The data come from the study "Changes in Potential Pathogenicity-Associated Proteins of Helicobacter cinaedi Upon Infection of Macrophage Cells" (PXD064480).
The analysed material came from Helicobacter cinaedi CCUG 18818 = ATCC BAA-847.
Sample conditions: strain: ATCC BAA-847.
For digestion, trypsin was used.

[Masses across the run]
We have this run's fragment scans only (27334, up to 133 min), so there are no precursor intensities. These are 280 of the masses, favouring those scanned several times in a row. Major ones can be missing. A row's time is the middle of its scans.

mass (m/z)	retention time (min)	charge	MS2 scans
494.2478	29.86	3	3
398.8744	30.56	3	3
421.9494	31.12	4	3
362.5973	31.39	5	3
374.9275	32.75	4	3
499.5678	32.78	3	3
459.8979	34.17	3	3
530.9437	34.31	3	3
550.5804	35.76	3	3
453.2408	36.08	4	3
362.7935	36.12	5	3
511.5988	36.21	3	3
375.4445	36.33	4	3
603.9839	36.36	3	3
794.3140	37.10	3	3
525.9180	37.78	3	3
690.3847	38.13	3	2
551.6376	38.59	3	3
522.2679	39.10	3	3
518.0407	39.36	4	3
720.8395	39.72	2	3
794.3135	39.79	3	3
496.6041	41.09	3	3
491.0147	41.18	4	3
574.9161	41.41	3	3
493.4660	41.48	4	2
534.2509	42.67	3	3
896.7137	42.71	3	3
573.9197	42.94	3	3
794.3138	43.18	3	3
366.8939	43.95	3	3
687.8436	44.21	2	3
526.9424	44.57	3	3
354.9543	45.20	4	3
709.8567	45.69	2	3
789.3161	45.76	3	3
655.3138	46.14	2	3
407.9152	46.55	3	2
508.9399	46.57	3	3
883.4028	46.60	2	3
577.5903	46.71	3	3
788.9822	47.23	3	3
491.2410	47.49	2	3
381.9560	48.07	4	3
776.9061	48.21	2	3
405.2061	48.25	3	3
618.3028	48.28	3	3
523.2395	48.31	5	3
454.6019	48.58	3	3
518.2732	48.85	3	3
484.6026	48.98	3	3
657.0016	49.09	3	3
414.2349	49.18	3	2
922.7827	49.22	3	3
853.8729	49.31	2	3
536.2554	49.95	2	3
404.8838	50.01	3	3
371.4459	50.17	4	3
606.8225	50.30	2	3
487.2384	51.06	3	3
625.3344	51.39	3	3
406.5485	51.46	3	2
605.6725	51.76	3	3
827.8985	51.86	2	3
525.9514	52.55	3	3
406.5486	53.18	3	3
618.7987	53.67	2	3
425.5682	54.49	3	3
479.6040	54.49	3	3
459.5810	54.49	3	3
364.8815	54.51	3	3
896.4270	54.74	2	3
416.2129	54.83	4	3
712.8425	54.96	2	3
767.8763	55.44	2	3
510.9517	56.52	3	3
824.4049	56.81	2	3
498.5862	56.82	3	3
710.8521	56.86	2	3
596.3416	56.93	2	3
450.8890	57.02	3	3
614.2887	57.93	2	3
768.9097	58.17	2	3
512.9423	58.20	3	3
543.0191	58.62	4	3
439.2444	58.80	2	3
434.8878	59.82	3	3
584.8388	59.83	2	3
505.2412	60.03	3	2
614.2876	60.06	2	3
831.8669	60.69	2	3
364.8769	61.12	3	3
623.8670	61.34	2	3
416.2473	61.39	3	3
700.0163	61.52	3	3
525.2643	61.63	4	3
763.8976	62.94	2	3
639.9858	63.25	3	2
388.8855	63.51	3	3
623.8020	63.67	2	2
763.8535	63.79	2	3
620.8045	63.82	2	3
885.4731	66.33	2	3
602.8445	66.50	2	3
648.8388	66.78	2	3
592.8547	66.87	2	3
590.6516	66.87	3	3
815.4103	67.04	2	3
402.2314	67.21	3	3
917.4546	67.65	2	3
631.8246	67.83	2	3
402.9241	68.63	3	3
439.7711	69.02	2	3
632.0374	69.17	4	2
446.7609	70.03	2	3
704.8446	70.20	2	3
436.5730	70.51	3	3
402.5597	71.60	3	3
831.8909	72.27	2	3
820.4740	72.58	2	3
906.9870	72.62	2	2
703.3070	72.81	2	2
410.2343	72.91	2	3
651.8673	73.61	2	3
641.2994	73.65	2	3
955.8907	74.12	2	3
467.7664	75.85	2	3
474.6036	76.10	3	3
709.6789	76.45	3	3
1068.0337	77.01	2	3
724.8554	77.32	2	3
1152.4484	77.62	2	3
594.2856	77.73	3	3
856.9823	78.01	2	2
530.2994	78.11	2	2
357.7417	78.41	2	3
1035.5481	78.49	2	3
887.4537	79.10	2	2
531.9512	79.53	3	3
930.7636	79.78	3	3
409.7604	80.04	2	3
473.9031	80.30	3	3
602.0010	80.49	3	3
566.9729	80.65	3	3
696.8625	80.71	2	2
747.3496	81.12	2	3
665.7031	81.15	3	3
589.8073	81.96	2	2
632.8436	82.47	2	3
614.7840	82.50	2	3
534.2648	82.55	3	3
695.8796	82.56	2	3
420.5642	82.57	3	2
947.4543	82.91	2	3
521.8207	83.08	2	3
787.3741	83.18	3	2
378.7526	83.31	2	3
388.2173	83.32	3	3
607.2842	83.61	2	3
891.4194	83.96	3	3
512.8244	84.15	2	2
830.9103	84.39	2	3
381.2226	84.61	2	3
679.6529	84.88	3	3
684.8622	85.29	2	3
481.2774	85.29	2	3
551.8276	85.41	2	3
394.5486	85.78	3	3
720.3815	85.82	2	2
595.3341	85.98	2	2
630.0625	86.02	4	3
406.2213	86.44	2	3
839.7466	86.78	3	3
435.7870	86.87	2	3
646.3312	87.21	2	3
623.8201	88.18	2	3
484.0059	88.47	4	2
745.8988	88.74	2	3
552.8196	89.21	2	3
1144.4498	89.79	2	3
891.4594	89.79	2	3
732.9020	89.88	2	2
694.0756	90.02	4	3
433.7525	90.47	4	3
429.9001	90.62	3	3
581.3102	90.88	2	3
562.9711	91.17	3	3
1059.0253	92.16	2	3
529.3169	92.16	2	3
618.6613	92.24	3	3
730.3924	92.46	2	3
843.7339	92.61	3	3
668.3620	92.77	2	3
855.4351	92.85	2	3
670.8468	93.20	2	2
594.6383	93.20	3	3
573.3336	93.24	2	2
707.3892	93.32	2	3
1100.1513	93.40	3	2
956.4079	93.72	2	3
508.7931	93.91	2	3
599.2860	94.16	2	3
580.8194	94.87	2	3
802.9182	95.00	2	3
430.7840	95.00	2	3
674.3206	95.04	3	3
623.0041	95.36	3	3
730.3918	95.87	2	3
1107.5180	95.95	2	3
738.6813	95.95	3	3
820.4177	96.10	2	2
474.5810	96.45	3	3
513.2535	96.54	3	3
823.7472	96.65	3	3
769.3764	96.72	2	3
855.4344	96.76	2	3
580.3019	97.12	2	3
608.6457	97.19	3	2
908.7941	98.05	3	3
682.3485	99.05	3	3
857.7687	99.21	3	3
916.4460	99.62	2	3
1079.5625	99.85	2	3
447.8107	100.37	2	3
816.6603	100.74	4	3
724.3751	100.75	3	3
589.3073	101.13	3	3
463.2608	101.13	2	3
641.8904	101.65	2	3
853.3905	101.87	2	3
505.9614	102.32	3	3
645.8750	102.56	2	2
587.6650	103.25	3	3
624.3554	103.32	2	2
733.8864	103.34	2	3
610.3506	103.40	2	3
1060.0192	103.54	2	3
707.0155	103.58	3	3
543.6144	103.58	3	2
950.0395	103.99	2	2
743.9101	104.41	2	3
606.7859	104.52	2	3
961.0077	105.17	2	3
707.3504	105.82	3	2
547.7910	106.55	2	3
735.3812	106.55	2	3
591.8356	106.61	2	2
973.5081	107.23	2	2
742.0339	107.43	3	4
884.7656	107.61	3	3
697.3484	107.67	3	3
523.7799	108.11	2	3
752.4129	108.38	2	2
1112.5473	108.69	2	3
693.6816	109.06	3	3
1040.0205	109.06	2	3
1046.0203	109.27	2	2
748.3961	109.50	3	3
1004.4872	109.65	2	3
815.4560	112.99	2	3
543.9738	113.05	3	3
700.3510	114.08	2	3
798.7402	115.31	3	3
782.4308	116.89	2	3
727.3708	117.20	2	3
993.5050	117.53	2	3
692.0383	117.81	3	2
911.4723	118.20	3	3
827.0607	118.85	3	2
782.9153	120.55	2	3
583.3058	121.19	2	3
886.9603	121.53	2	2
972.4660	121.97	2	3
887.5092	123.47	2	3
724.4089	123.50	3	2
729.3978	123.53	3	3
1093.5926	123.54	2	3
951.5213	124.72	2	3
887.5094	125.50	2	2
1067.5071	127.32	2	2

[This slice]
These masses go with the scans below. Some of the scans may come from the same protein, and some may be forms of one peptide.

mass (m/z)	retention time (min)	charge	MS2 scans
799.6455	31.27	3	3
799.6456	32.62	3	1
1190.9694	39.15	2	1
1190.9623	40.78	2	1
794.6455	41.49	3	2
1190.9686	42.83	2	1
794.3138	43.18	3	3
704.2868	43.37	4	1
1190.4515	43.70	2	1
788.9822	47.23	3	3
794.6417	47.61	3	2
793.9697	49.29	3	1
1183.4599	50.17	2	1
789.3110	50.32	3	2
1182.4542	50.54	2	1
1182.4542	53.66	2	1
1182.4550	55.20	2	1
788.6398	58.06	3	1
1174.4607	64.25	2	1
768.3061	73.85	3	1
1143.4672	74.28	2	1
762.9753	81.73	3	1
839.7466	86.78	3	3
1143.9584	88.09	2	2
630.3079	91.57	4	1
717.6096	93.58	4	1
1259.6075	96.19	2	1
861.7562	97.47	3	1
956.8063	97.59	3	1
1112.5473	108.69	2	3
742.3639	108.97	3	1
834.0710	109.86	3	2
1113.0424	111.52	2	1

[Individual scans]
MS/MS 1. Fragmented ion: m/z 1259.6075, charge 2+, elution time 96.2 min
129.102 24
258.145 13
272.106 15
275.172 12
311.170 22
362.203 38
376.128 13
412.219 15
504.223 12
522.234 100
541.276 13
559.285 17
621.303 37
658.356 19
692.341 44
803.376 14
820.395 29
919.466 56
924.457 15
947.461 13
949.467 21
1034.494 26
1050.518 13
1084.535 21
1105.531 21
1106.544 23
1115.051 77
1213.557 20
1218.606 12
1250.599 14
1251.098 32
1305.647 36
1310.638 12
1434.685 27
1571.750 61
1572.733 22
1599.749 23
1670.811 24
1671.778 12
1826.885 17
Sequence: C[+57.0215]KPVN[+0.9840]TFVHESLADVQAVC[+57.0215]SQK (30%)
Interpreted peaks: 275.17 y2; 362.20 y3; 522.23 y4; 621.30 y5; 692.34 y6; 820.40 y7; 919.47 y8; 1034.49 y9; 1105.53 y10; 1218.61 y11; 1305.65 y12; 1434.69 y13; 1571.75 y14; 1670.81 y15; 947.46 b8; 1084.54 b9; 1213.56 b10; 1599.75 b14; 1826.89 b16; 949.47 b17(2+); 129.10 y1-H2O; 258.15 y2-NH3; 504.22 y4-H2O; 803.38 y7-NH3; 1106.54 y20-H2O(2+); 272.11 b2-NH3; 1250.60 parent-H2O(2+); 1251.10 parent-NH3(2+); 376.13 internal C[+57.0215]SQ

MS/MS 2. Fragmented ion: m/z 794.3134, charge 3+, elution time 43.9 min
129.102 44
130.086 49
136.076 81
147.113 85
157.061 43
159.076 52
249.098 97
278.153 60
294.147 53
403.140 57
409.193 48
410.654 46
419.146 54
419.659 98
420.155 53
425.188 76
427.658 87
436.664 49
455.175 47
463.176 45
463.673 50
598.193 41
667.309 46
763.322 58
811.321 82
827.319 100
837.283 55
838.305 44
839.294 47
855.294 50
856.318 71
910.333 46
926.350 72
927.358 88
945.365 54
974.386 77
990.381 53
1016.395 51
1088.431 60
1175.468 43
Sequence: QHM[+15.9949]DSSTSAASSSNYC[+57.0215]NQMMK (80%); else QHMDSSTSAASSSNYC[+57.0215]NQMM[+15.9949]K (5%)
Interpreted peaks (first sequence): 147.11 y1; 278.15 y2; 409.19 y3; 811.32 y6; 974.39 y7; 1088.43 y8; 1175.47 y9; 129.10 y1-H2O; 130.09 y1-NH3; 249.10 b2-NH3; 598.19 b5-NH3; 436.66 b8-H2O(2+); 403.14 internal C[+57.0215]NQ; 136.08 imm. Y

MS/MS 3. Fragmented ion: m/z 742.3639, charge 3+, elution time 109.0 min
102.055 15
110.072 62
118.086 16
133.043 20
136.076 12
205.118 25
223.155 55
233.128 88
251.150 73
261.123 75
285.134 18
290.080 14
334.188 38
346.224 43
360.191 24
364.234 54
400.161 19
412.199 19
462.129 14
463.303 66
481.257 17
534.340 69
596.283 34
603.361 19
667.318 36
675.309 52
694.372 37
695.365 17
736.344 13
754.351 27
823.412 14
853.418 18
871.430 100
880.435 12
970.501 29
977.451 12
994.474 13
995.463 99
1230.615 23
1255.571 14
Sequence: HIIVAC[+57.0215]EGN[+0.9840]PYVPVHFDASV (98%)
Interpreted peaks: 118.09 y1; 205.12 y2; 675.31 y6; 871.43 y8; 970.50 y9; 1230.62 y11; 251.15 b2; 364.23 b3; 463.30 b4; 534.34 b5; 694.37 b6; 823.41 b7; 880.44 b8; 995.46 b9; 1255.57 b11; 853.42 y8-H2O; 346.22 b3-H2O; 977.45 b9-H2O; 223.16 a2; 233.13 internal PY-CO; 261.12 internal PY; 285.13 internal HF; 290.08 internal C[+57.0215]E; 334.19 internal PVH; 360.19 internal PYV; 400.16 internal HFD; 462.13 internal C[+57.0215]EGN[+0.9840]; 481.26 internal PVHF; 596.28 internal PVHFD; 667.32 internal PVHFDA; 102.06 imm. E; 110.07 imm. H; 133.04 imm. C(cam); 136.08 imm. Y

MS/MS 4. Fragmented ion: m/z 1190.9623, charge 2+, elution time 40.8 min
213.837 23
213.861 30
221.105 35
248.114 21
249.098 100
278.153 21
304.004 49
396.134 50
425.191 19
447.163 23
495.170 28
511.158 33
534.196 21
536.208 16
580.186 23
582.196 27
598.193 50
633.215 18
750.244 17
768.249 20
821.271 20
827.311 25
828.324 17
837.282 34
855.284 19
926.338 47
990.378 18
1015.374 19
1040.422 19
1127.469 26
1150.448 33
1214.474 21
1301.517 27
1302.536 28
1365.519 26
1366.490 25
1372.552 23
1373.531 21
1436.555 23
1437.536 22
Sequence: QHMDSSTSAASSSNYC[+57.0215]NQM[+15.9949]MK (80%); else QHMDSSTSAASSSNYC[+57.0215]NQMM[+15.9949]K (10%)
Interpreted peaks (first sequence): 278.15 y2; 425.19 y3; 827.31 y6; 990.38 y7; 1365.52 y11; 1436.56 y12; 1040.42 y8-CH4SO; 1301.52 y11-CH4SO; 1372.55 y12-CH4SO; 248.11 b2-H2O; 249.10 b2-NH3; 495.17 b4-NH3; 582.20 b5-NH3; 1373.53 b14-H2O

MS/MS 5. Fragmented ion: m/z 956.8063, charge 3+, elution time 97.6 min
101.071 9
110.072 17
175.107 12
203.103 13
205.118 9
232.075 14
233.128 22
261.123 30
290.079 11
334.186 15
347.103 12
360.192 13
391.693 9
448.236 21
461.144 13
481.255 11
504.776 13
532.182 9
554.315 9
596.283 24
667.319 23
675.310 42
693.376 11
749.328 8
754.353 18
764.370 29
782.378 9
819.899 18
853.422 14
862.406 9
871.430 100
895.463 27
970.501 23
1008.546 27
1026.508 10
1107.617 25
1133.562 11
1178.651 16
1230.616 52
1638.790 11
Compared with scan 3, this peptide measures about 643.33 Da heavier. The peaks in common include scan 3's y2, y6, y8, y9 and y11. Shifted by that mass: scan 3's b9 to 1638.79 (b15 here).
Sequence: TTQAN[+0.9840]KHIIVAC[+57.0215]EGNPYVPVHFDASV (80%)
Interpreted peaks: 205.12 y2; 675.31 y6; 871.43 y8; 970.50 y9; 1133.56 y10; 1230.62 y11; 203.10 b2; 782.38 b7; 391.69 b7(2+); 895.46 b8; 448.24 b8(2+); 1008.55 b9; 504.78 b9(2+); 1107.62 b10; 554.32 b10(2+); 1178.65 b11; 1638.79 b15; 819.90 b15(2+); 853.42 y8-H2O; 764.37 b7-H2O; 175.11 a2; 232.08 internal AC[+57.0215]; 233.13 internal PY-CO; 261.12 internal PY; 290.08 internal C[+57.0215]E; 334.19 internal PVH; 347.10 internal C[+57.0215]EG; 360.19 internal PYV; 461.14 internal C[+57.0215]EGN; 481.26 internal PVHF; 596.28 internal PVHFD; 667.32 internal PVHFDA; 693.38 internal PYVPVH; 101.07 imm. Q; 110.07 imm. H

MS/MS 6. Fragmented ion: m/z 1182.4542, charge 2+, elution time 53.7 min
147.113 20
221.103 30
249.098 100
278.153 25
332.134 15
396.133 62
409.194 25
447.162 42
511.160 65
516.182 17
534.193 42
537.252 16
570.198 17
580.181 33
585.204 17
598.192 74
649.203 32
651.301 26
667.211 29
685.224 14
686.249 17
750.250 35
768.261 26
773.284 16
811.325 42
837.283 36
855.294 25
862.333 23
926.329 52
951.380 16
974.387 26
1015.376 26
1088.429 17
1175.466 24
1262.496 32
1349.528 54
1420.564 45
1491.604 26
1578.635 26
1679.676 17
Sequence: [-17.0265]-QHM[+15.9949]DSSTSAASSSNYC[+57.0215]NQMMK (99%)
Interpreted peaks: 147.11 y1; 278.15 y2; 409.19 y3; 537.25 y4; 651.30 y5; 811.33 y6; 974.39 y7; 1088.43 y8; 1175.47 y9; 1262.50 y10; 1349.53 y11; 1420.56 y12; 1491.60 y13; 1578.64 y14; 1679.68 y15; 249.10 b2; 396.13 b3; 511.16 b4; 598.19 b5; 685.22 b6; 1015.38 b10; 332.13 b3-CH4SO; 447.16 b4-CH4SO; 534.19 b5-CH4SO; 580.18 b5-H2O; 667.21 b6-H2O; 768.26 b7-H2O; 855.29 b8-H2O; 926.33 b9-H2O; 951.38 b10-CH4SO; 221.10 a2; 570.20 a5

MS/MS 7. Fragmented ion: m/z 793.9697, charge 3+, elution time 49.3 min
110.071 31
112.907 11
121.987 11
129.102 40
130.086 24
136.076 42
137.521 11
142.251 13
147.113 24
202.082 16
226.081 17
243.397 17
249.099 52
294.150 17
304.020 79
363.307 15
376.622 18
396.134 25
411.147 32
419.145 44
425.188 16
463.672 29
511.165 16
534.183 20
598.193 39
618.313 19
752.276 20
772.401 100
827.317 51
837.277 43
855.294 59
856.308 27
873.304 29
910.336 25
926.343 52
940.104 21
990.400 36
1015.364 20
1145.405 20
Relative to scan 6, this peptide measures about 15.99 Da heavier. Shared peaks include scan 6's b2, b3, b4, b5, b10 and y1. Shifted by that mass: that scan's y2 to 294.15, y3 to 425.19, y6 to 827.32.
Sequence: [-17.0265]-QHM[+15.9949]DSSTSAASSSNYC[+57.0215]NQMM[+15.9949]K (90%); else [-17.0265]-QHM[+15.9949]DSSTSAASSSNYC[+57.0215]NQM[+15.9949]MK (10%)
Interpreted peaks (first sequence): 147.11 y1; 294.15 y2; 425.19 y3; 827.32 y6; 249.10 b2; 396.13 b3; 511.17 b4; 598.19 b5; 873.30 b8; 1015.36 b10; 129.10 y1-H2O; 130.09 y1-NH3; 855.29 b8-H2O; 926.34 b9-H2O; 463.67 b9-H2O(2+); 202.08 internal SN; 534.18 internal C[+57.0215]NQM; 110.07 imm. H; 136.08 imm. Y

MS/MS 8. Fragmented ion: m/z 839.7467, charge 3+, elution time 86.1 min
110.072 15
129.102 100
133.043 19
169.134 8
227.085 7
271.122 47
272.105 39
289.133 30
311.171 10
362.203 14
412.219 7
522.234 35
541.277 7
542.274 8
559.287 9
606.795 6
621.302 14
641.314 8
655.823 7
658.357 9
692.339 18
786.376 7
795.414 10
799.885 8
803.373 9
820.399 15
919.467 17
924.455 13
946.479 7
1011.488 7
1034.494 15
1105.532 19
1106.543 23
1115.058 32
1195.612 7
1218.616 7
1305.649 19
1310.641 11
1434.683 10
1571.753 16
Sequence: C[+57.0215]KPVNTFVHESLADVQAVC[+57.0215]SQK (99%)
Interpreted peaks: 362.20 y3; 522.23 y4; 621.30 y5; 692.34 y6; 820.40 y7; 919.47 y8; 1034.49 y9; 1105.53 y10; 1218.62 y11; 1305.65 y12; 1434.68 y13; 1571.75 y14; 786.38 y14(2+); 1115.06 y20(2+); 289.13 b2; 946.48 b8; 542.27 b9(2+); 606.80 b10(2+); 799.89 b14(2+); 129.10 y1-H2O; 803.37 y7-NH3; 1106.54 y20-NH3(2+); 271.12 b2-H2O; 272.11 b2-NH3; 133.04 a1; 311.17 internal PVN; 412.22 internal PVNT; 559.29 internal PVNTF; 658.36 internal PVNTFV; 110.07 imm. H

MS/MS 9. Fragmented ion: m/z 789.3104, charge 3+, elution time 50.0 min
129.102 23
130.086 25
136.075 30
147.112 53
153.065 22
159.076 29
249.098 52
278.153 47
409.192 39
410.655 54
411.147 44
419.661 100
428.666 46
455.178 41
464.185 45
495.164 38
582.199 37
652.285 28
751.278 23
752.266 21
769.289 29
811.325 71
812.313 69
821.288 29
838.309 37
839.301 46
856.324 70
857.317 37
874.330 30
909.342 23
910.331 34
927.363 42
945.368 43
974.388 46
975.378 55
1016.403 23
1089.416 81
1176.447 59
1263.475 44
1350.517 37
Compared with scan 6, the neutral mass is about 2.02 Da heavier. Recurring here: scan 6's y1, y2 and y3.
Sequence: QHMDSSTSAASSSNYC[+57.0215]N[+0.9840]QMMK (50%); else QHMDSSTSAASSSN[+0.9840]YC[+57.0215]NQMMK (40%)
Interpreted peaks (first sequence): 147.11 y1; 278.15 y2; 409.19 y3; 652.29 y5; 812.31 y6; 975.38 y7; 1089.42 y8; 1176.45 y9; 1263.48 y10; 1350.52 y11; 874.33 b8; 945.37 b9; 1016.40 b10; 129.10 y1-H2O; 130.09 y1-NH3; 249.10 b2-NH3; 495.16 b4-NH3; 582.20 b5-NH3; 769.29 b7-H2O; 856.32 b8-H2O; 857.32 b8-NH3; 428.67 b8-H2O(2+); 927.36 b9-H2O; 464.19 b9-H2O(2+); 159.08 internal SA; 136.08 imm. Y

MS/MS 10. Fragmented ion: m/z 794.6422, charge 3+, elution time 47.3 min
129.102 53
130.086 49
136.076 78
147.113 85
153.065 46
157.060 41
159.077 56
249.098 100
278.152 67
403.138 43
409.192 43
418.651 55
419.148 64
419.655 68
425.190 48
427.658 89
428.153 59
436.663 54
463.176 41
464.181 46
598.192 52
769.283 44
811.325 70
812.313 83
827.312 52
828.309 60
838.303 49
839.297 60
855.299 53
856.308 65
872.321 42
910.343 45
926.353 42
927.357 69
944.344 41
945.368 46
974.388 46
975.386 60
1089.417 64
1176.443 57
Compared with scan 6, the neutral mass is about 18.01 Da heavier. Shared peaks include that scan's y1, y2 and y3.
Sequence: QHM[+15.9949]DSSTSAASSSNYC[+57.0215]N[+0.9840]QMMK (90%)
Interpreted peaks: 147.11 y1; 278.15 y2; 409.19 y3; 812.31 y6; 975.39 y7; 1089.42 y8; 1176.44 y9; 129.10 y1-H2O; 130.09 y1-NH3; 249.10 b2-NH3; 598.19 b5-NH3; 872.32 b8-H2O; 436.66 b8-H2O(2+); 944.34 b9-NH3; 136.08 imm. Y

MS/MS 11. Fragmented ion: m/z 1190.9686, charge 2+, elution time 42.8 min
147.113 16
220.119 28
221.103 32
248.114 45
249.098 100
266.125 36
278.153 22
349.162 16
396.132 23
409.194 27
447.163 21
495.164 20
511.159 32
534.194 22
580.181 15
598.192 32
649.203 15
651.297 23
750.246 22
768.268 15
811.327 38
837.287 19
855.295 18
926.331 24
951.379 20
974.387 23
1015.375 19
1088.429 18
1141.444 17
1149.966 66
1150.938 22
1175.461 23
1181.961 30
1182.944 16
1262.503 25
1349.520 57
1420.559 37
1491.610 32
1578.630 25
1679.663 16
Against scan 10, this peptide measures about 0.98 Da lighter. Shared peaks include that scan's y1, y2 and y3. Shifted by that mass: that scan's y6 to 811.33, y7 to 974.39, y8 to 1088.43, y9 to 1175.46.
Sequence: QHM[+15.9949]DSSTSAASSSNYC[+57.0215]NQMMK (99%)
Interpreted peaks: 147.11 y1; 278.15 y2; 409.19 y3; 651.30 y5; 811.33 y6; 974.39 y7; 1088.43 y8; 1175.46 y9; 1262.50 y10; 1349.52 y11; 1420.56 y12; 1491.61 y13; 1578.63 y14; 1679.66 y15; 266.13 b2; 248.11 b2-H2O; 249.10 b2-NH3; 349.16 b3-CH4SO; 396.13 b3-NH3; 511.16 b4-NH3; 598.19 b5-NH3; 1015.38 b10-NH3; 1181.96 parent-H2O(2+)

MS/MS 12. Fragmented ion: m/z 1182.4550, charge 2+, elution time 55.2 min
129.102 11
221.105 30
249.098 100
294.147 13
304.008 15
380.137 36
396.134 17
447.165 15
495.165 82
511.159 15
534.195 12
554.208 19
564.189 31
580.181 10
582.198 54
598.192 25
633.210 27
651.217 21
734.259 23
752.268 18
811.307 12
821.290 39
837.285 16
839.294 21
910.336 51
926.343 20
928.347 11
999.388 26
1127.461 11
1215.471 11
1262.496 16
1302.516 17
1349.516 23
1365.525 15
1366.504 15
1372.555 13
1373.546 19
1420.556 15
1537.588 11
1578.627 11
Against scan 7, this peptide measures about 15.99 Da lighter. Shared peaks include that scan's b2 and y2. Moved by the same mass: scan 7's b3 to 380.14, b4 to 495.17, b5 to 582.20, b10 to 999.39.
Sequence: [-17.0265]-QHMDSSTSAASSSNYC[+57.0215]NQMM[+15.9949]K (80%); else [-17.0265]-QHMDSSTSAASSSNYC[+57.0215]NQM[+15.9949]MK (10%)
Interpreted peaks (first sequence): 294.15 y2; 1365.53 y11; 249.10 b2; 380.14 b3; 495.17 b4; 582.20 b5; 928.35 b9; 999.39 b10; 1537.59 b15; 129.10 y1-H2O; 1127.46 y9-CH4SO; 1372.56 y12-CH4SO; 564.19 b5-H2O; 651.22 b6-H2O; 752.27 b7-H2O; 839.29 b8-H2O; 910.34 b9-H2O; 221.11 a2

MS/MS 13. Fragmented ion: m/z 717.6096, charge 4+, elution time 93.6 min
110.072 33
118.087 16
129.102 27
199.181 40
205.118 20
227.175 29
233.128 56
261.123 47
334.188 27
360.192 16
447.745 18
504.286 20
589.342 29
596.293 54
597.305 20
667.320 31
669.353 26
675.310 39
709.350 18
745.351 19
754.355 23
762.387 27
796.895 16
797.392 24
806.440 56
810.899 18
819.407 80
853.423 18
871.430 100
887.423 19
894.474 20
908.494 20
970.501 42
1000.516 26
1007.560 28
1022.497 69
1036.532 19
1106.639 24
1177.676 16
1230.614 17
Against scan 3, this peptide measures about 642.34 Da heavier. Recurring here: that scan's y1, y2, y6, y8, y9 and y11.
Sequence: TTQANKHIIVAC[+57.0215]EGNPYVPVHFDASV (90%)
Interpreted peaks: 118.09 y1; 205.12 y2; 675.31 y6; 871.43 y8; 970.50 y9; 1230.61 y11; 894.47 b8; 447.75 b8(2+); 1007.56 b9; 504.29 b9(2+); 1106.64 b10; 1177.68 b11; 589.34 b11(2+); 669.35 b12(2+); 762.39 b14(2+); 819.41 b15(2+); 853.42 y8-H2O; 810.90 b15-NH3(2+); 199.18 internal II-CO; 227.18 internal II; 233.13 internal PY-CO; 261.12 internal PY; 334.19 internal PVH; 360.19 internal PYV; 667.32 internal PVHFDA; 110.07 imm. H

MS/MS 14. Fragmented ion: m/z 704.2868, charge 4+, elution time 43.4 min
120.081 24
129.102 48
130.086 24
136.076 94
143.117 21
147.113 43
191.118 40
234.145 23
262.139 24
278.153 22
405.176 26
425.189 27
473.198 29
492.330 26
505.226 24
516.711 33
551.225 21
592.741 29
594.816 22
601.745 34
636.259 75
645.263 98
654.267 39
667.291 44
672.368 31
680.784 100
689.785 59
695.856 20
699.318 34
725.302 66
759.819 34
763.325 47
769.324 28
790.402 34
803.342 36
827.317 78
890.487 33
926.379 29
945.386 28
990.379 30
Compared with scan 11, the neutral mass is about 433.20 Da heavier. Recurring here: that scan's y1 and y2. Shifted by that mass: scan 11's b2 to 699.32 (b5 here).
Sequence: FERQ[+0.9840]HMDSSTSAASSSNYC[+57.0215]NQM[+15.9949]MK (85%); else FERQ[+0.9840]HMDSSTSAASSSNYC[+57.0215]NQMM[+15.9949]K (10%)
Interpreted peaks (first sequence): 147.11 y1; 278.15 y2; 425.19 y3; 667.29 y5; 827.32 y6; 990.38 y7; 699.32 b5; 945.39 b7; 473.20 b7(2+); 516.71 b8(2+); 654.27 b11(2+); 689.79 b12(2+); 725.30 b13(2+); 129.10 y1-H2O; 130.09 y1-NH3; 763.33 y6-CH4SO; 926.38 y7-CH4SO; 551.23 b9-H2O(2+); 601.75 b10-H2O(2+); 645.26 b11-H2O(2+); 680.78 b12-H2O(2+); 759.82 b14-H2O(2+); 120.08 imm. F; 136.08 imm. Y

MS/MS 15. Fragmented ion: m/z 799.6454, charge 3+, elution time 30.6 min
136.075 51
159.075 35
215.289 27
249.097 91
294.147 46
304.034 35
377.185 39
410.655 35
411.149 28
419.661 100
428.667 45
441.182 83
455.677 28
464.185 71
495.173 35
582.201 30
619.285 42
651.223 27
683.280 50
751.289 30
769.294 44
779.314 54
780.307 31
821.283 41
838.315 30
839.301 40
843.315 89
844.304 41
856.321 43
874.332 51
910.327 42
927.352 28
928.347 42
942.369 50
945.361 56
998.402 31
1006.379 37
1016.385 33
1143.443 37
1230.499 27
Sequence: QHMDSSTSAASSSNYC[+57.0215]NQM[+15.9949]M[+15.9949]K (90%)
Interpreted peaks: 294.15 y2; 441.18 y3; 683.28 y5; 843.32 y6; 1006.38 y7; 874.33 b8; 945.36 b9; 377.19 y3-CH4SO; 619.29 y5-CH4SO; 779.31 y6-CH4SO; 1143.44 y9-CH4SO; 249.10 b2-NH3; 495.17 b4-NH3; 582.20 b5-NH3; 769.29 b7-H2O; 856.32 b8-H2O; 428.67 b8-H2O(2+); 927.35 b9-H2O; 928.35 b9-NH3; 464.19 b9-H2O(2+); 998.40 b10-H2O; 159.08 internal SA; 136.08 imm. Y

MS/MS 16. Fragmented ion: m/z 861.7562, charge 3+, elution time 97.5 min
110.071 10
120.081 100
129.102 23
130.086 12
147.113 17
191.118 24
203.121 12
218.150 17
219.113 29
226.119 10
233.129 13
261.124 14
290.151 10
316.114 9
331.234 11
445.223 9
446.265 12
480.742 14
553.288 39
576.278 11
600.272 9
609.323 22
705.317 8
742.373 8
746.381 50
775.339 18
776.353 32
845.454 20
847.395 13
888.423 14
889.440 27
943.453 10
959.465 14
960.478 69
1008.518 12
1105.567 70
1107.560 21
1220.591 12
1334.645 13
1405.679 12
Sequence: FANKDEALAFAANDPYVHYDLAK (99%)
Interpreted peaks: 147.11 y1; 218.15 y2; 331.23 y3; 446.27 y4; 609.32 y5; 746.38 y6; 845.45 y7; 1008.52 y8; 1105.57 y9; 553.29 y9(2+); 1220.59 y10; 1334.65 y11; 1405.68 y12; 219.11 b2; 576.28 b5; 705.32 b6; 776.35 b7; 889.44 b8; 445.22 b8(2+); 960.48 b9; 480.74 b9(2+); 129.10 y1-H2O; 130.09 y1-NH3; 943.45 b9-NH3; 191.12 a2; 233.13 internal PY-CO; 261.12 internal PY; 290.15 internal AFA; 316.11 internal DEA; 775.34 internal PYVHYD; 110.07 imm. H; 120.08 imm. F

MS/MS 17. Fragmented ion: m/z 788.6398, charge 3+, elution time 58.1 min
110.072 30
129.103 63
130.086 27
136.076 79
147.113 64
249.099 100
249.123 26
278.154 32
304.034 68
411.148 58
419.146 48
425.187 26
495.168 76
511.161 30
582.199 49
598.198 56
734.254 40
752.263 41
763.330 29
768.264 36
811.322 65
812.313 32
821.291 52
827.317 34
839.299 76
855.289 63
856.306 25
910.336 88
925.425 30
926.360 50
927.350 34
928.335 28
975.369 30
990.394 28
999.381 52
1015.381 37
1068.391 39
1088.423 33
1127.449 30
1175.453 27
Same neutral mass as scan 6, in a different charge state, but 4 min later. A modification may sit on another residue here, which would move the fragments between the two sites. Recurring here: scan 6's b2, y1 and y2.
Sequence: [-17.0265]-QHMDSSTSAASSSNYC[+57.0215]NQM[+15.9949]MK (95%); else [-17.0265]-QHMDSSTSAASSSNYC[+57.0215]NQMM[+15.9949]K (5%)
Interpreted peaks (first sequence): 147.11 y1; 278.15 y2; 425.19 y3; 827.32 y6; 990.39 y7; 249.10 b2; 495.17 b4; 582.20 b5; 928.34 b9; 999.38 b10; 129.10 y1-H2O; 130.09 y1-NH3; 926.36 y17-H2O(2+); 752.26 b7-H2O; 839.30 b8-H2O; 910.34 b9-H2O; 1068.39 b11-H2O; 110.07 imm. H; 136.08 imm. Y

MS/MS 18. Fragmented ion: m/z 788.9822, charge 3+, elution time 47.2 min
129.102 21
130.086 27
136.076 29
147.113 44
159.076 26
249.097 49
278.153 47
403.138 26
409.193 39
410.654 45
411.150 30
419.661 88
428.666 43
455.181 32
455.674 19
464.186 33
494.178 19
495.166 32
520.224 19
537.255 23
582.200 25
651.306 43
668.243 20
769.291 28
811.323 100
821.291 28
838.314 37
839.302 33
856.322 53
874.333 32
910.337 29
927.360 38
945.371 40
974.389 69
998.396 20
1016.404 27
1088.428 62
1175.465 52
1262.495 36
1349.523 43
Against scan 11, the neutral mass is about 16.00 Da lighter. The peaks in common include that scan's y2, y3, y6, y7, y8, y9, y10 and y11.
Sequence: QHMDSSTSAASSSNYC[+57.0215]NQMMK (99%)
Interpreted peaks: 147.11 y1; 278.15 y2; 409.19 y3; 537.26 y4; 811.32 y6; 974.39 y7; 1088.43 y8; 1175.47 y9; 1262.50 y10; 1349.52 y11; 874.33 b8; 945.37 b9; 1016.40 b10; 129.10 y1-H2O; 130.09 y1-NH3; 520.22 y4-NH3; 249.10 b2-NH3; 494.18 b4-H2O; 495.17 b4-NH3; 582.20 b5-NH3; 668.24 b6-H2O; 769.29 b7-H2O; 856.32 b8-H2O; 428.67 b8-H2O(2+); 464.19 b9-H2O(2+); 998.40 b10-H2O; 159.08 internal SA; 403.14 internal C[+57.0215]NQ; 136.08 imm. Y

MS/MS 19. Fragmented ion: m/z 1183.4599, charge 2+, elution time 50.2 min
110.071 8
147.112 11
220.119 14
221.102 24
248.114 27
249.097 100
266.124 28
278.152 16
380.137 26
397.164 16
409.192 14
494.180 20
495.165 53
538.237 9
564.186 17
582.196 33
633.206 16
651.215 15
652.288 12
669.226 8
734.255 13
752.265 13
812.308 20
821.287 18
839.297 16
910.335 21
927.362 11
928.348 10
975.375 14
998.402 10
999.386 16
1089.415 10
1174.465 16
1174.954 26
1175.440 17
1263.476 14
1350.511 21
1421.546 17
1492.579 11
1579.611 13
Against scan 18, this peptide measures about 0.98 Da heavier. Shared peaks include that scan's y1, y2 and y3. Shifted by that mass: that scan's y4 to 538.24, y6 to 812.31, y7 to 975.38, y8 to 1089.42, y10 to 1263.48.
Sequence: QHMDSSTSAASSSNYC[+57.0215]NQ[+0.9840]MMK (60%); else QHMDSSTSAASSSNYC[+57.0215]N[+0.9840]QMMK (40%)
Interpreted peaks (first sequence): 147.11 y1; 278.15 y2; 409.19 y3; 538.24 y4; 812.31 y6; 975.38 y7; 1089.42 y8; 1263.48 y10; 1350.51 y11; 1421.55 y12; 1492.58 y13; 1579.61 y14; 266.12 b2; 397.16 b3; 248.11 b2-H2O; 249.10 b2-NH3; 380.14 b3-NH3; 494.18 b4-H2O; 495.17 b4-NH3; 582.20 b5-NH3; 669.23 b6-NH3; 927.36 b9-H2O; 928.35 b9-NH3; 998.40 b10-H2O; 999.39 b10-NH3; 1174.95 parent-NH3(2+); 110.07 imm. H

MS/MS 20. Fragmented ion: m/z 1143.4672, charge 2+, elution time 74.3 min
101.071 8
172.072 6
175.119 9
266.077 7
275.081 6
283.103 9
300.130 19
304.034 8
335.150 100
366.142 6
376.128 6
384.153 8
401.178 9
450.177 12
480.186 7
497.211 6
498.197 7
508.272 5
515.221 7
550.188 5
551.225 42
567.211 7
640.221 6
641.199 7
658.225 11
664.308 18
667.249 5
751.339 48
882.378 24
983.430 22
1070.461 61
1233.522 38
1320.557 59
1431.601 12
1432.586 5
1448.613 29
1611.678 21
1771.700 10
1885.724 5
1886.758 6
Sequence: NGQTNC[+57.0215]YQSYSTMSITDC[+57.0215]R (99%)
Interpreted peaks: 175.12 y1; 335.15 y2; 450.18 y3; 551.23 y4; 664.31 y5; 751.34 y6; 882.38 y7; 983.43 y8; 1070.46 y9; 1233.52 y10; 1320.56 y11; 1448.61 y12; 1611.68 y13; 1771.70 y14; 172.07 b2; 300.13 b3; 401.18 b4; 515.22 b5; 283.10 b3-NH3; 384.15 b4-NH3; 497.21 b5-H2O; 498.20 b5-NH3; 658.23 b6-NH3; 275.08 internal NC[+57.0215]; 376.13 internal TNC[+57.0215]; 101.07 imm. Q

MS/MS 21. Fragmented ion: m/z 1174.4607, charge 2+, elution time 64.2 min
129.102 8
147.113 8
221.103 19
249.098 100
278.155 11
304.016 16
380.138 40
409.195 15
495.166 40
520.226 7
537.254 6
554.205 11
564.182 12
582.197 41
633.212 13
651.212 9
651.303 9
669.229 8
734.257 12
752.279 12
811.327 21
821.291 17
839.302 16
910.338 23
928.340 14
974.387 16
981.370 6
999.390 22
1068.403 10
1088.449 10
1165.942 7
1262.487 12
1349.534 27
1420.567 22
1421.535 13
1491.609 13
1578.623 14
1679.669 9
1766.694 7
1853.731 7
Relative to scan 6, the neutral mass is about 15.99 Da lighter. Recurring here: that scan's y7, y8, y10, y11, y12, y13, y14 and y15. Shifted by that mass: scan 6's b3 to 380.14, b4 to 495.17, b5 to 582.20, b6 to 669.23, b10 to 999.39.
Sequence: [-17.0265]-QHMDSSTSAASSSNYC[+57.0215]NQMMK (99%)
Interpreted peaks: 147.11 y1; 278.16 y2; 409.20 y3; 537.25 y4; 651.30 y5; 811.33 y6; 974.39 y7; 1088.45 y8; 1262.49 y10; 1349.53 y11; 1420.57 y12; 1491.61 y13; 1578.62 y14; 1679.67 y15; 1766.69 y16; 1853.73 y17; 249.10 b2; 380.14 b3; 495.17 b4; 582.20 b5; 669.23 b6; 928.34 b9; 999.39 b10; 129.10 y1-H2O; 520.23 y4-NH3; 564.18 b5-H2O; 651.21 b6-H2O; 752.28 b7-H2O; 839.30 b8-H2O; 910.34 b9-H2O; 981.37 b10-H2O; 1068.40 b11-H2O; 221.10 a2; 554.21 a5; 1165.94 parent-NH3(2+)

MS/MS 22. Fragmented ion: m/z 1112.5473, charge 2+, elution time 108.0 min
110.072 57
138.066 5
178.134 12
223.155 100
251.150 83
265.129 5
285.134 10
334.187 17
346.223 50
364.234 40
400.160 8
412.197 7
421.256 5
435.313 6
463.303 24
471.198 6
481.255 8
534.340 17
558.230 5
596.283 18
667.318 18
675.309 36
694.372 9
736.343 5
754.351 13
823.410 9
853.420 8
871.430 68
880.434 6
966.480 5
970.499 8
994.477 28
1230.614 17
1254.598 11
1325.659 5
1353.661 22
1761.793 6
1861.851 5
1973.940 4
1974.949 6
Compared with scan 3, the neutral mass is about 0.99 Da lighter. The peaks in common include that scan's b5, b6, b7, b8, y6, y8, y9 and y11. Moved by the same mass: that scan's b9 to 994.48, b11 to 1254.60.
Sequence: HIIVAC[+57.0215]EGNPYVPVHFDASV (99%)
Interpreted peaks: 675.31 y6; 871.43 y8; 970.50 y9; 1230.61 y11; 1761.79 y16; 1973.94 y18; 251.15 b2; 364.23 b3; 463.30 b4; 534.34 b5; 694.37 b6; 823.41 b7; 880.43 b8; 994.48 b9; 1254.60 b11; 1353.66 b12; 853.42 y8-H2O; 346.22 b3-H2O; 223.16 a2; 966.48 a9; 1325.66 a12; 285.13 internal HF; 334.19 internal PVH; 400.16 internal HFD; 471.20 internal HFDA; 481.26 internal PVHF; 596.28 internal PVHFD; 667.32 internal PVHFDA; 110.07 imm. H; 1974.95 y18 iso1

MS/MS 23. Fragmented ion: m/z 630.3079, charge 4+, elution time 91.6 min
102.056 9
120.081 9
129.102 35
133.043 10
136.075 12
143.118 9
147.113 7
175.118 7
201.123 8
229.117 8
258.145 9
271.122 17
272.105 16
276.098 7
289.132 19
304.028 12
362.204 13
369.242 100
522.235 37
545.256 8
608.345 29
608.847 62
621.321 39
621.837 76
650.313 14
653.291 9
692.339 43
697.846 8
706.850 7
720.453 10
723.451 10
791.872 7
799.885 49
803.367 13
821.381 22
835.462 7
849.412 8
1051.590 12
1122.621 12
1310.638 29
Compared with scan 8, the neutral mass is about 0.98 Da heavier. The peaks in common include scan 8's b2, b14(2+), y3, y4 and y6. Shifted by that mass: that scan's y7 to 821.38.
Sequence: C[+57.0215]KPVNTFVHESLADVQ[+0.9840]AVC[+57.0215]SQK (90%)
Interpreted peaks: 147.11 y1; 362.20 y3; 522.24 y4; 692.34 y6; 821.38 y7; 289.13 b2; 650.31 b11(2+); 706.85 b12(2+); 799.89 b14(2+); 849.41 b15(2+); 129.10 y1-H2O; 258.15 y2-NH3; 803.37 y7-H2O; 271.12 b2-H2O; 272.11 b2-NH3; 697.85 b12-H2O(2+); 133.04 a1; 102.06 imm. E; 120.08 imm. F

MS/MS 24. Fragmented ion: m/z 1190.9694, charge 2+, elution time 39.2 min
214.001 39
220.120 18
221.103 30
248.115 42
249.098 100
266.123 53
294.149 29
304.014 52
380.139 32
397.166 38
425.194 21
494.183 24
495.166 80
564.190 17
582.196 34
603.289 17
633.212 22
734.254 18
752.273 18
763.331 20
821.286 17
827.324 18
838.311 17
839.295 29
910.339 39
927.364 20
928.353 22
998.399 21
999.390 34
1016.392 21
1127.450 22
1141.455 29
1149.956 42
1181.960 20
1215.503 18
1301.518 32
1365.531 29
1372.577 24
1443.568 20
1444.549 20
Against scan 15, this peptide measures about 15.99 Da lighter. Recurring here: that scan's y2. Moved by the same mass: scan 15's y3 to 425.19, y6 to 827.32.
Sequence: QHMDSSTSAASSSNYC[+57.0215]NQMM[+15.9949]K (85%); else QHMDSSTSAASSSNYC[+57.0215]NQM[+15.9949]MK (5%)
Interpreted peaks (first sequence): 294.15 y2; 425.19 y3; 827.32 y6; 1365.53 y11; 266.12 b2; 397.17 b3; 1016.39 b10; 603.29 y5-CH4SO; 248.12 b2-H2O; 249.10 b2-NH3; 380.14 b3-NH3; 494.18 b4-H2O; 495.17 b4-NH3; 582.20 b5-NH3; 927.36 b9-H2O; 928.35 b9-NH3; 998.40 b10-H2O; 999.39 b10-NH3; 1181.96 parent-H2O(2+)

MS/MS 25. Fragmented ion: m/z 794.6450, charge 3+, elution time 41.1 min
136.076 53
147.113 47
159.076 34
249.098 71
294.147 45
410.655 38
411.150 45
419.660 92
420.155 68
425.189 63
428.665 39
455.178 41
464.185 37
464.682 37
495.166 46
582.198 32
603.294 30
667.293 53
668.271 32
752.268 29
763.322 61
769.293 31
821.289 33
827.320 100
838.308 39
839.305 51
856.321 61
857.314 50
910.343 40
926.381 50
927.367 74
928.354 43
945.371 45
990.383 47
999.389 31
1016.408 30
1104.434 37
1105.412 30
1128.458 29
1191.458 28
Sequence: QHMDSSTSAASSSNYC[+57.0215]NQMM[+15.9949]K picked at isotope +1 (80%); else QHMDSSTSAASSSN[+0.9840]YC[+57.0215]NQMM[+15.9949]K (5%)
Interpreted peaks (first sequence): 147.11 y1; 294.15 y2; 425.19 y3; 667.29 y5; 827.32 y6; 990.38 y7; 1104.43 y8; 1191.46 y9; 945.37 b9; 1016.41 b10; 603.29 y5-CH4SO; 763.32 y6-CH4SO; 926.38 y7-CH4SO; 249.10 b2-NH3; 495.17 b4-NH3; 582.20 b5-NH3; 769.29 b7-H2O; 856.32 b8-H2O; 857.31 b8-NH3; 428.67 b8-H2O(2+); 927.37 b9-H2O; 928.35 b9-NH3; 464.19 b9-H2O(2+); 999.39 b10-NH3; 159.08 internal SA; 136.08 imm. Y

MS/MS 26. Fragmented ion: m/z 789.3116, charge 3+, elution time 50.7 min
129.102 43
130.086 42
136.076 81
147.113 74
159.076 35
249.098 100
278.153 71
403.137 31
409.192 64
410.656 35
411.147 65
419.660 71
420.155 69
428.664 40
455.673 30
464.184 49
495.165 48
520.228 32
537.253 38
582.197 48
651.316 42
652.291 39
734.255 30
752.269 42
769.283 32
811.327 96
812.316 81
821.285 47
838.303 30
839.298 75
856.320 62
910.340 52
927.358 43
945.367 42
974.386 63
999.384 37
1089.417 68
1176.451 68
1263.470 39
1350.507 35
Compared with scan 18, this peptide measures about 0.99 Da heavier. Shared peaks include scan 18's b9, y1, y2, y3, y4, y6 and y7. Moved by the same mass: that scan's y8 to 1089.42, y9 to 1176.45, y10 to 1263.47, y11 to 1350.51.
Sequence: QHMDSSTSAASSSN[+0.9840]YC[+57.0215]NQMMK (95%)
Interpreted peaks: 147.11 y1; 278.15 y2; 409.19 y3; 537.25 y4; 811.33 y6; 974.39 y7; 1089.42 y8; 1176.45 y9; 1263.47 y10; 1350.51 y11; 945.37 b9; 129.10 y1-H2O; 130.09 y1-NH3; 520.23 y4-NH3; 249.10 b2-NH3; 495.17 b4-NH3; 582.20 b5-NH3; 769.28 b7-H2O; 856.32 b8-H2O; 428.66 b8-H2O(2+); 927.36 b9-H2O; 464.18 b9-H2O(2+); 999.38 b10-NH3; 159.08 internal SA; 403.14 internal C[+57.0215]NQ; 136.08 imm. Y

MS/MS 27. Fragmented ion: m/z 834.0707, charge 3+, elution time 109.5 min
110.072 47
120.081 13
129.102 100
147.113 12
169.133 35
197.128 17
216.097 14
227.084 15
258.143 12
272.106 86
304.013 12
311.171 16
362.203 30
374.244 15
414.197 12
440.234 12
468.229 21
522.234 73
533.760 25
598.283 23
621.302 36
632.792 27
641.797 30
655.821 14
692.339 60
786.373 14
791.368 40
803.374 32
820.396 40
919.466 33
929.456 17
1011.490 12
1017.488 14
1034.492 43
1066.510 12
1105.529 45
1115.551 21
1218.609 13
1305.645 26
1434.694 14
Against scan 8, the neutral mass is about 17.03 Da lighter. The peaks in common include scan 8's y7, y8, y9, y10, y11, y12, y13 and y14(2+). Moved by the same mass, divided by the ion's charge: scan 8's b2 to 272.11, b8 to 929.46, b9(2+) to 533.76, b10(2+) to 598.28, b14(2+) to 791.37.
Sequence: C[+39.9949]KPVNTFVHESLADVQAVC[+57.0215]SQK (75%)
Interpreted peaks: 147.11 y1; 362.20 y3; 522.23 y4; 621.30 y5; 692.34 y6; 820.40 y7; 919.47 y8; 1034.49 y9; 1105.53 y10; 1218.61 y11; 1305.65 y12; 1434.69 y13; 786.37 y14(2+); 272.11 b2; 468.23 b4; 929.46 b8; 1066.51 b9; 533.76 b9(2+); 598.28 b10(2+); 641.80 b11(2+); 791.37 b14(2+); 129.10 y1-H2O; 258.14 y2-NH3; 803.37 y7-NH3; 632.79 b11-H2O(2+); 440.23 a4; 169.13 internal PV-CO; 197.13 internal PV; 216.10 internal NT; 311.17 internal PVN; 414.20 internal ADVQ; 110.07 imm. H; 120.08 imm. F

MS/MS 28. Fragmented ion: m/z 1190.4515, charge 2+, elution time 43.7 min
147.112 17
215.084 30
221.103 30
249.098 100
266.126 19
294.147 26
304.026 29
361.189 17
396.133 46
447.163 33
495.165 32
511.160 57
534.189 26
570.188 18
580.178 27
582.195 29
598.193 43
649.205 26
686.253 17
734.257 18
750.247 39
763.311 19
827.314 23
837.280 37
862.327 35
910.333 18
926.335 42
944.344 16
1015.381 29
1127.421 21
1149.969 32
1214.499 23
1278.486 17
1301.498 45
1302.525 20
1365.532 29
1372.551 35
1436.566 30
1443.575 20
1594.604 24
Same neutral mass as scan 7, in a different charge state, but 6 min earlier. Recurring here: that scan's b2, b3, b4, b5, b10, y1, y2 and y6.
Sequence: [-17.0265]-QHM[+15.9949]DSSTSAASSSNYC[+57.0215]NQMM[+15.9949]K (90%); else [-17.0265]-QHM[+15.9949]DSSTSAASSSNYC[+57.0215]NQM[+15.9949]MK (5%)
Interpreted peaks (first sequence): 147.11 y1; 294.15 y2; 827.31 y6; 1278.49 y10; 1365.53 y11; 1436.57 y12; 1594.60 y14; 249.10 b2; 396.13 b3; 511.16 b4; 598.19 b5; 944.34 b9; 1015.38 b10; 361.19 y3-CH4SO; 1372.55 y12-CH4SO; 447.16 b4-CH4SO; 534.19 b5-CH4SO; 580.18 b5-H2O; 926.34 b9-H2O; 221.10 a2

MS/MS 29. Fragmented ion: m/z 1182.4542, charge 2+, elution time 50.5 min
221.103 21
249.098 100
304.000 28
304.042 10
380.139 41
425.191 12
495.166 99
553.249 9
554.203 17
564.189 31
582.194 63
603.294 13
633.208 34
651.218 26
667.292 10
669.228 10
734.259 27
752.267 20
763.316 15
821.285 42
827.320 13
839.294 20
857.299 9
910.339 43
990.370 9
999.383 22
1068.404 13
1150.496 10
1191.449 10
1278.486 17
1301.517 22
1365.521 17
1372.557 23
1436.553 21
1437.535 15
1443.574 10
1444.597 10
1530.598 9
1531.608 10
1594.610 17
The same neutral mass as scan 17, in a different charge state, but 8 min earlier. A modification may sit on another residue here, which would move the fragments between the two sites. Recurring here: that scan's b2, b4, b5, b10, y3 and y6.
Sequence: [-17.0265]-QHMDSSTSAASSSNYC[+57.0215]NQMM[+15.9949]K (50%); else [-17.0265]-QHMDSSTSAASSSNYC[+57.0215]NQM[+15.9949]MK (50%)
Interpreted peaks (first sequence): 425.19 y3; 553.25 y4; 667.29 y5; 827.32 y6; 990.37 y7; 1191.45 y9; 1278.49 y10; 1365.52 y11; 1436.55 y12; 1594.61 y14; 249.10 b2; 380.14 b3; 495.17 b4; 582.19 b5; 669.23 b6; 857.30 b8; 999.38 b10; 603.29 y5-CH4SO; 763.32 y6-CH4SO; 1301.52 y11-CH4SO; 1372.56 y12-CH4SO; 564.19 b5-H2O; 651.22 b6-H2O; 752.27 b7-H2O; 839.29 b8-H2O; 910.34 b9-H2O; 1068.40 b11-H2O; 221.10 a2; 554.20 a5

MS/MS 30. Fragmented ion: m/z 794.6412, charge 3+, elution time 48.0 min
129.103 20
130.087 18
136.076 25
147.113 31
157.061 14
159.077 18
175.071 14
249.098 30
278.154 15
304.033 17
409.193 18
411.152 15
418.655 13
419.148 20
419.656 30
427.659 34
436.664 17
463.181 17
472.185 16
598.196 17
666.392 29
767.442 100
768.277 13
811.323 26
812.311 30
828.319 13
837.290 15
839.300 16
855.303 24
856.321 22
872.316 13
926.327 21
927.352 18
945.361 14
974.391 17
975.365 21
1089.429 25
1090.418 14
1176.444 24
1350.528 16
Same precursor as scan 10. A modification may sit on another residue here, which would move the fragments between the two sites. Recurring here: that scan's y1, y2, y3, y8 and y9.
Sequence: QHM[+15.9949]DSSTSAASSSN[+0.9840]YC[+57.0215]NQMMK (65%); else QHM[+15.9949]DSSTSAASSSNYC[+57.0215]N[+0.9840]QMMK (20%)
Interpreted peaks (first sequence): 147.11 y1; 278.15 y2; 409.19 y3; 811.32 y6; 974.39 y7; 1089.43 y8; 1176.44 y9; 1350.53 y11; 129.10 y1-H2O; 130.09 y1-NH3; 249.10 b2-NH3; 598.20 b5-NH3; 872.32 b8-H2O; 436.66 b8-H2O(2+); 472.19 b9-H2O(2+); 136.08 imm. Y

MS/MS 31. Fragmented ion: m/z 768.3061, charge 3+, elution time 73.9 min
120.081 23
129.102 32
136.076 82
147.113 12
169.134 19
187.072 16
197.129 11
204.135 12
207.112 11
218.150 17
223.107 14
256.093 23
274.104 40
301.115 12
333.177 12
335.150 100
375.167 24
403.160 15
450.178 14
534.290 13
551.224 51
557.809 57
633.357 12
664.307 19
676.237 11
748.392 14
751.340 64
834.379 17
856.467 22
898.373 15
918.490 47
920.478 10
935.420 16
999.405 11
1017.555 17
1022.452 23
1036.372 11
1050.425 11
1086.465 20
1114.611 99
Against scan 20, this peptide measures about 16.98 Da heavier. The peaks in common include that scan's y2, y3, y4, y5 and y6.
Sequence: N[+0.9840]GQTNC[+57.0215]YQSYSTM[+15.9949]SITDC[+57.0215]R (95%)
Interpreted peaks: 335.15 y2; 450.18 y3; 551.22 y4; 664.31 y5; 751.34 y6; 898.37 y7; 1086.47 y9; 301.12 b3; 676.24 b6; 834.38 y7-CH4SO; 935.42 y8-CH4SO; 1022.45 y9-CH4SO; 1036.37 b9-H2O; 136.08 imm. Y

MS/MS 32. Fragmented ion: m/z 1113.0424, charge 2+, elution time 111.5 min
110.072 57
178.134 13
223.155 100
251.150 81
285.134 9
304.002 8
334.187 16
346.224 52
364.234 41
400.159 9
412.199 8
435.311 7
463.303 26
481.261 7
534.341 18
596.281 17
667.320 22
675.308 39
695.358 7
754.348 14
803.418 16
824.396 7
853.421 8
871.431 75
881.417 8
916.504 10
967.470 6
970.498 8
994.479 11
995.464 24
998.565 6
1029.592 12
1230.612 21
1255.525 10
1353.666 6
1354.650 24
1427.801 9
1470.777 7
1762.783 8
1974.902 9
Sequence: none found

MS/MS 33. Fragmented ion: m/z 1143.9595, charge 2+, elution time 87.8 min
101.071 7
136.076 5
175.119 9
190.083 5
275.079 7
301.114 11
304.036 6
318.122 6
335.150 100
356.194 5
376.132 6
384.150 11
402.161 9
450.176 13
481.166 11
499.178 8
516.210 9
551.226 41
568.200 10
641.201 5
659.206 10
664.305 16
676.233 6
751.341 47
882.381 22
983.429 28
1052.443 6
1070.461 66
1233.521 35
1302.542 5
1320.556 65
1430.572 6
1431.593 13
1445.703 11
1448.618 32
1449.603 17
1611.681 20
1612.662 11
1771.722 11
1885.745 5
Relative to scan 20, the neutral mass is about 0.98 Da heavier. Recurring here: that scan's y7, y8, y9, y10, y11, y12, y13 and y14. Shifted by that mass: that scan's b3 to 301.11, b4 to 402.16, b5 to 516.21.
Sequence: N[+0.9840]GQTNC[+57.0215]YQSYSTMSITDC[+57.0215]R (98%)
Interpreted peaks: 175.12 y1; 335.15 y2; 450.18 y3; 551.23 y4; 664.31 y5; 751.34 y6; 882.38 y7; 983.43 y8; 1070.46 y9; 1233.52 y10; 1320.56 y11; 1448.62 y12; 1611.68 y13; 1771.72 y14; 1885.75 y15; 301.11 b3; 402.16 b4; 516.21 b5; 676.23 b6; 318.12 y2-NH3; 1052.44 y9-H2O; 1302.54 y11-H2O; 1431.59 y12-NH3; 384.15 b4-H2O; 499.18 b5-NH3; 659.21 b6-NH3; 275.08 internal NC[+57.0215]; 376.13 internal TNC[+57.0215]; 101.07 imm. Q; 136.08 imm. Y

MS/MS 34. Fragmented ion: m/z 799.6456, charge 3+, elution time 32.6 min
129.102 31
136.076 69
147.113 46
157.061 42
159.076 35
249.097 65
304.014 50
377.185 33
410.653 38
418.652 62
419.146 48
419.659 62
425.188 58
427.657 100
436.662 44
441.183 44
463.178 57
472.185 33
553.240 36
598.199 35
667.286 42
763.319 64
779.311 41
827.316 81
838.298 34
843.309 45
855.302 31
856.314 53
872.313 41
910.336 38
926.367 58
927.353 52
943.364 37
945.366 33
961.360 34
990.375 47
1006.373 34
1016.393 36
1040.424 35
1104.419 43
Relative to scan 11, this peptide measures about 15.99 Da heavier. The peaks in common include that scan's y1. Shifted by that mass: scan 11's y3 to 425.19, y5 to 667.29, y6 to 827.32, y7 to 990.38, y8 to 1104.42.
Sequence: QHM[+15.9949]DSSTSAASSSNYC[+57.0215]NQMM[+15.9949]K (50%); else QHM[+15.9949]DSSTSAASSSNYC[+57.0215]NQM[+15.9949]MK (40%)
Interpreted peaks (first sequence): 147.11 y1; 425.19 y3; 553.24 y4; 667.29 y5; 827.32 y6; 990.38 y7; 1104.42 y8; 961.36 b9; 129.10 y1-H2O; 763.32 y6-CH4SO; 1040.42 y8-CH4SO; 926.37 y17-H2O(2+); 249.10 b2-NH3; 872.31 b8-H2O; 436.66 b8-H2O(2+); 943.36 b9-H2O; 472.19 b9-H2O(2+); 159.08 internal SA; 136.08 imm. Y

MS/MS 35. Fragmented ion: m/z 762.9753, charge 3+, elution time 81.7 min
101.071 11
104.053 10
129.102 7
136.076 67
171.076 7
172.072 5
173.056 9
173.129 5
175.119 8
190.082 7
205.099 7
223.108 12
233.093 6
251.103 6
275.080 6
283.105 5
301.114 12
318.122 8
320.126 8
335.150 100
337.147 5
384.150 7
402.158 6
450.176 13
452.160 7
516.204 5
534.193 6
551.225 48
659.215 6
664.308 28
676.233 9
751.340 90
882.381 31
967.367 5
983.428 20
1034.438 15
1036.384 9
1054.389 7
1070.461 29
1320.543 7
The same neutral mass as scan 33, in a different charge state, but 6 min earlier. The peaks in common include scan 33's y2, y3, y4, y5, y6, y7, y8 and y9.
Sequence: N[+0.9840]GQTNC[+57.0215]YQSYSTMSITDC[+57.0215]R (98%)
Interpreted peaks: 175.12 y1; 335.15 y2; 450.18 y3; 551.23 y4; 664.31 y5; 751.34 y6; 882.38 y7; 983.43 y8; 1070.46 y9; 173.06 b2; 301.11 b3; 402.16 b4; 516.20 b5; 676.23 b6; 1054.39 b9; 318.12 y2-NH3; 534.19 y4-NH3; 283.11 b3-H2O; 384.15 b4-H2O; 659.22 b6-NH3; 1036.38 b9-H2O; 205.10 internal TM-CO; 223.11 internal SY-CO; 233.09 internal TM; 251.10 internal SY; 275.08 internal NC[+57.0215]; 320.13 internal STM; 452.16 internal C[+57.0215]YQ; 101.07 imm. Q; 104.05 imm. M; 136.08 imm. Y

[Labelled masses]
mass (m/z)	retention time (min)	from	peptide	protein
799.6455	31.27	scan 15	QHMDSSTSAASSSNYC[+57.0215]NQM[+15.9949]M[+15.9949]K	RNASE1 of Bos taurus, a contaminant
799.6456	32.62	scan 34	QHM[+15.9949]DSSTSAASSSNYC[+57.0215]NQMM[+15.9949]K (site uncertain)	RNASE1 of Bos taurus, a contaminant
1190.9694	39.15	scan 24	QHMDSSTSAASSSNYC[+57.0215]NQMM[+15.9949]K (site uncertain)	RNASE1 of Bos taurus, a contaminant
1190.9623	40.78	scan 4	QHMDSSTSAASSSNYC[+57.0215]NQM[+15.9949]MK (site uncertain)	RNASE1 of Bos taurus, a contaminant
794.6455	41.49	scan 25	QHMDSSTSAASSSNYC[+57.0215]NQMM[+15.9949]K picked at isotope +1 (uncertain)	RNASE1 of Bos taurus, a contaminant
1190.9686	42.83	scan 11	QHM[+15.9949]DSSTSAASSSNYC[+57.0215]NQMMK	RNASE1 of Bos taurus, a contaminant
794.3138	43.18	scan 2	QHM[+15.9949]DSSTSAASSSNYC[+57.0215]NQMMK (site uncertain)	RNASE1 of Bos taurus, a contaminant
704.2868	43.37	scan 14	FERQ[+0.9840]HMDSSTSAASSSNYC[+57.0215]NQM[+15.9949]MK (site uncertain)	RNASE1 of Bos taurus, a contaminant
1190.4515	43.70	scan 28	[-17.0265]-QHM[+15.9949]DSSTSAASSSNYC[+57.0215]NQMM[+15.9949]K (site uncertain)	RNASE1 of Bos taurus, a contaminant
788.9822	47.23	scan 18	QHMDSSTSAASSSNYC[+57.0215]NQMMK	RNASE1 of Bos taurus, a contaminant
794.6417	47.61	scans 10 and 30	QHM[+15.9949]DSSTSAASSSNYC[+57.0215]N[+0.9840]QMMK	RNASE1 of Bos taurus, a contaminant
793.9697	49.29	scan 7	[-17.0265]-QHM[+15.9949]DSSTSAASSSNYC[+57.0215]NQMM[+15.9949]K (site uncertain)	RNASE1 of Bos taurus, a contaminant
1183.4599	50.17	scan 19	QHMDSSTSAASSSNYC[+57.0215]NQ[+0.9840]MMK (site uncertain)	RNASE1 of Bos taurus, a contaminant
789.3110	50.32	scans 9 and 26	QHMDSSTSAASSSN[+0.9840]YC[+57.0215]NQMMK	RNASE1 of Bos taurus, a contaminant
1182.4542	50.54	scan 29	[-17.0265]-QHMDSSTSAASSSNYC[+57.0215]NQMM[+15.9949]K (site uncertain)	RNASE1 of Bos taurus, a contaminant
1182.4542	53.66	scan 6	[-17.0265]-QHM[+15.9949]DSSTSAASSSNYC[+57.0215]NQMMK	RNASE1 of Bos taurus, a contaminant
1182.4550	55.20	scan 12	[-17.0265]-QHMDSSTSAASSSNYC[+57.0215]NQMM[+15.9949]K (site uncertain)	RNASE1 of Bos taurus, a contaminant
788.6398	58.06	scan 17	[-17.0265]-QHMDSSTSAASSSNYC[+57.0215]NQM[+15.9949]MK (site uncertain)	RNASE1 of Bos taurus, a contaminant
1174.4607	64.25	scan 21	[-17.0265]-QHMDSSTSAASSSNYC[+57.0215]NQMMK	RNASE1 of Bos taurus, a contaminant
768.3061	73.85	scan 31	N[+0.9840]GQTNC[+57.0215]YQSYSTM[+15.9949]SITDC[+57.0215]R	RNASE1 of Bos taurus, a contaminant
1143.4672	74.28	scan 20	NGQTNC[+57.0215]YQSYSTMSITDC[+57.0215]R	RNASE1 of Bos taurus, a contaminant
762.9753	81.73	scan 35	N[+0.9840]GQTNC[+57.0215]YQSYSTMSITDC[+57.0215]R	RNASE1 of Bos taurus, a contaminant
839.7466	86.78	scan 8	C[+57.0215]KPVNTFVHESLADVQAVC[+57.0215]SQK	RNASE1 of Bos taurus, a contaminant
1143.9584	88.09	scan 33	N[+0.9840]GQTNC[+57.0215]YQSYSTMSITDC[+57.0215]R	RNASE1 of Bos taurus, a contaminant
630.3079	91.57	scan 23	C[+57.0215]KPVNTFVHESLADVQ[+0.9840]AVC[+57.0215]SQK	RNASE1 of Bos taurus, a contaminant
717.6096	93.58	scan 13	TTQANKHIIVAC[+57.0215]EGNPYVPVHFDASV	RNASE1 of Bos taurus, a contaminant
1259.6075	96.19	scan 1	C[+57.0215]KPVN[+0.9840]TFVHESLADVQAVC[+57.0215]SQK (only a guess)	RNASE1 of Bos taurus, a contaminant, if the peptide is right
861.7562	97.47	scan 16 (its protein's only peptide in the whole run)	FANKDEALAFAANDPYVHYDLAK	YCII-related domain-containing protein (A0ABN0B957) (rests on one peptide)
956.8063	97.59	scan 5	TTQAN[+0.9840]KHIIVAC[+57.0215]EGNPYVPVHFDASV (uncertain)	RNASE1 of Bos taurus, a contaminant, if the peptide is right
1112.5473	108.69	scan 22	HIIVAC[+57.0215]EGNPYVPVHFDASV	RNASE1 of Bos taurus, a contaminant
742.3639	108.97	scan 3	HIIVAC[+57.0215]EGN[+0.9840]PYVPVHFDASV	RNASE1 of Bos taurus, a contaminant
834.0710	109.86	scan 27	C[+39.9949]KPVNTFVHESLADVQAVC[+57.0215]SQK (uncertain)	RNASE1 of Bos taurus, a contaminant, if the peptide is right
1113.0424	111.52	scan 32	unknown	-

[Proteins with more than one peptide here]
- Scans 2, 3, 4, 6, 7, 8, 9, 10, 11, 12, 13, 14, 15, 17, 18, 19, 20, 21, 22, 23, 24, 25, 26, 28, 29, 30, 31, 33, 34 and 35: 6 peptides of Ribonuclease pancreatic (RNASE1, P61823, Bos taurus), a common contaminant. These scans cover residues 34-57, 66-87, 93-111 and 125-150 of its 150 residues. Scans 1, 5 and 27 may belong here too.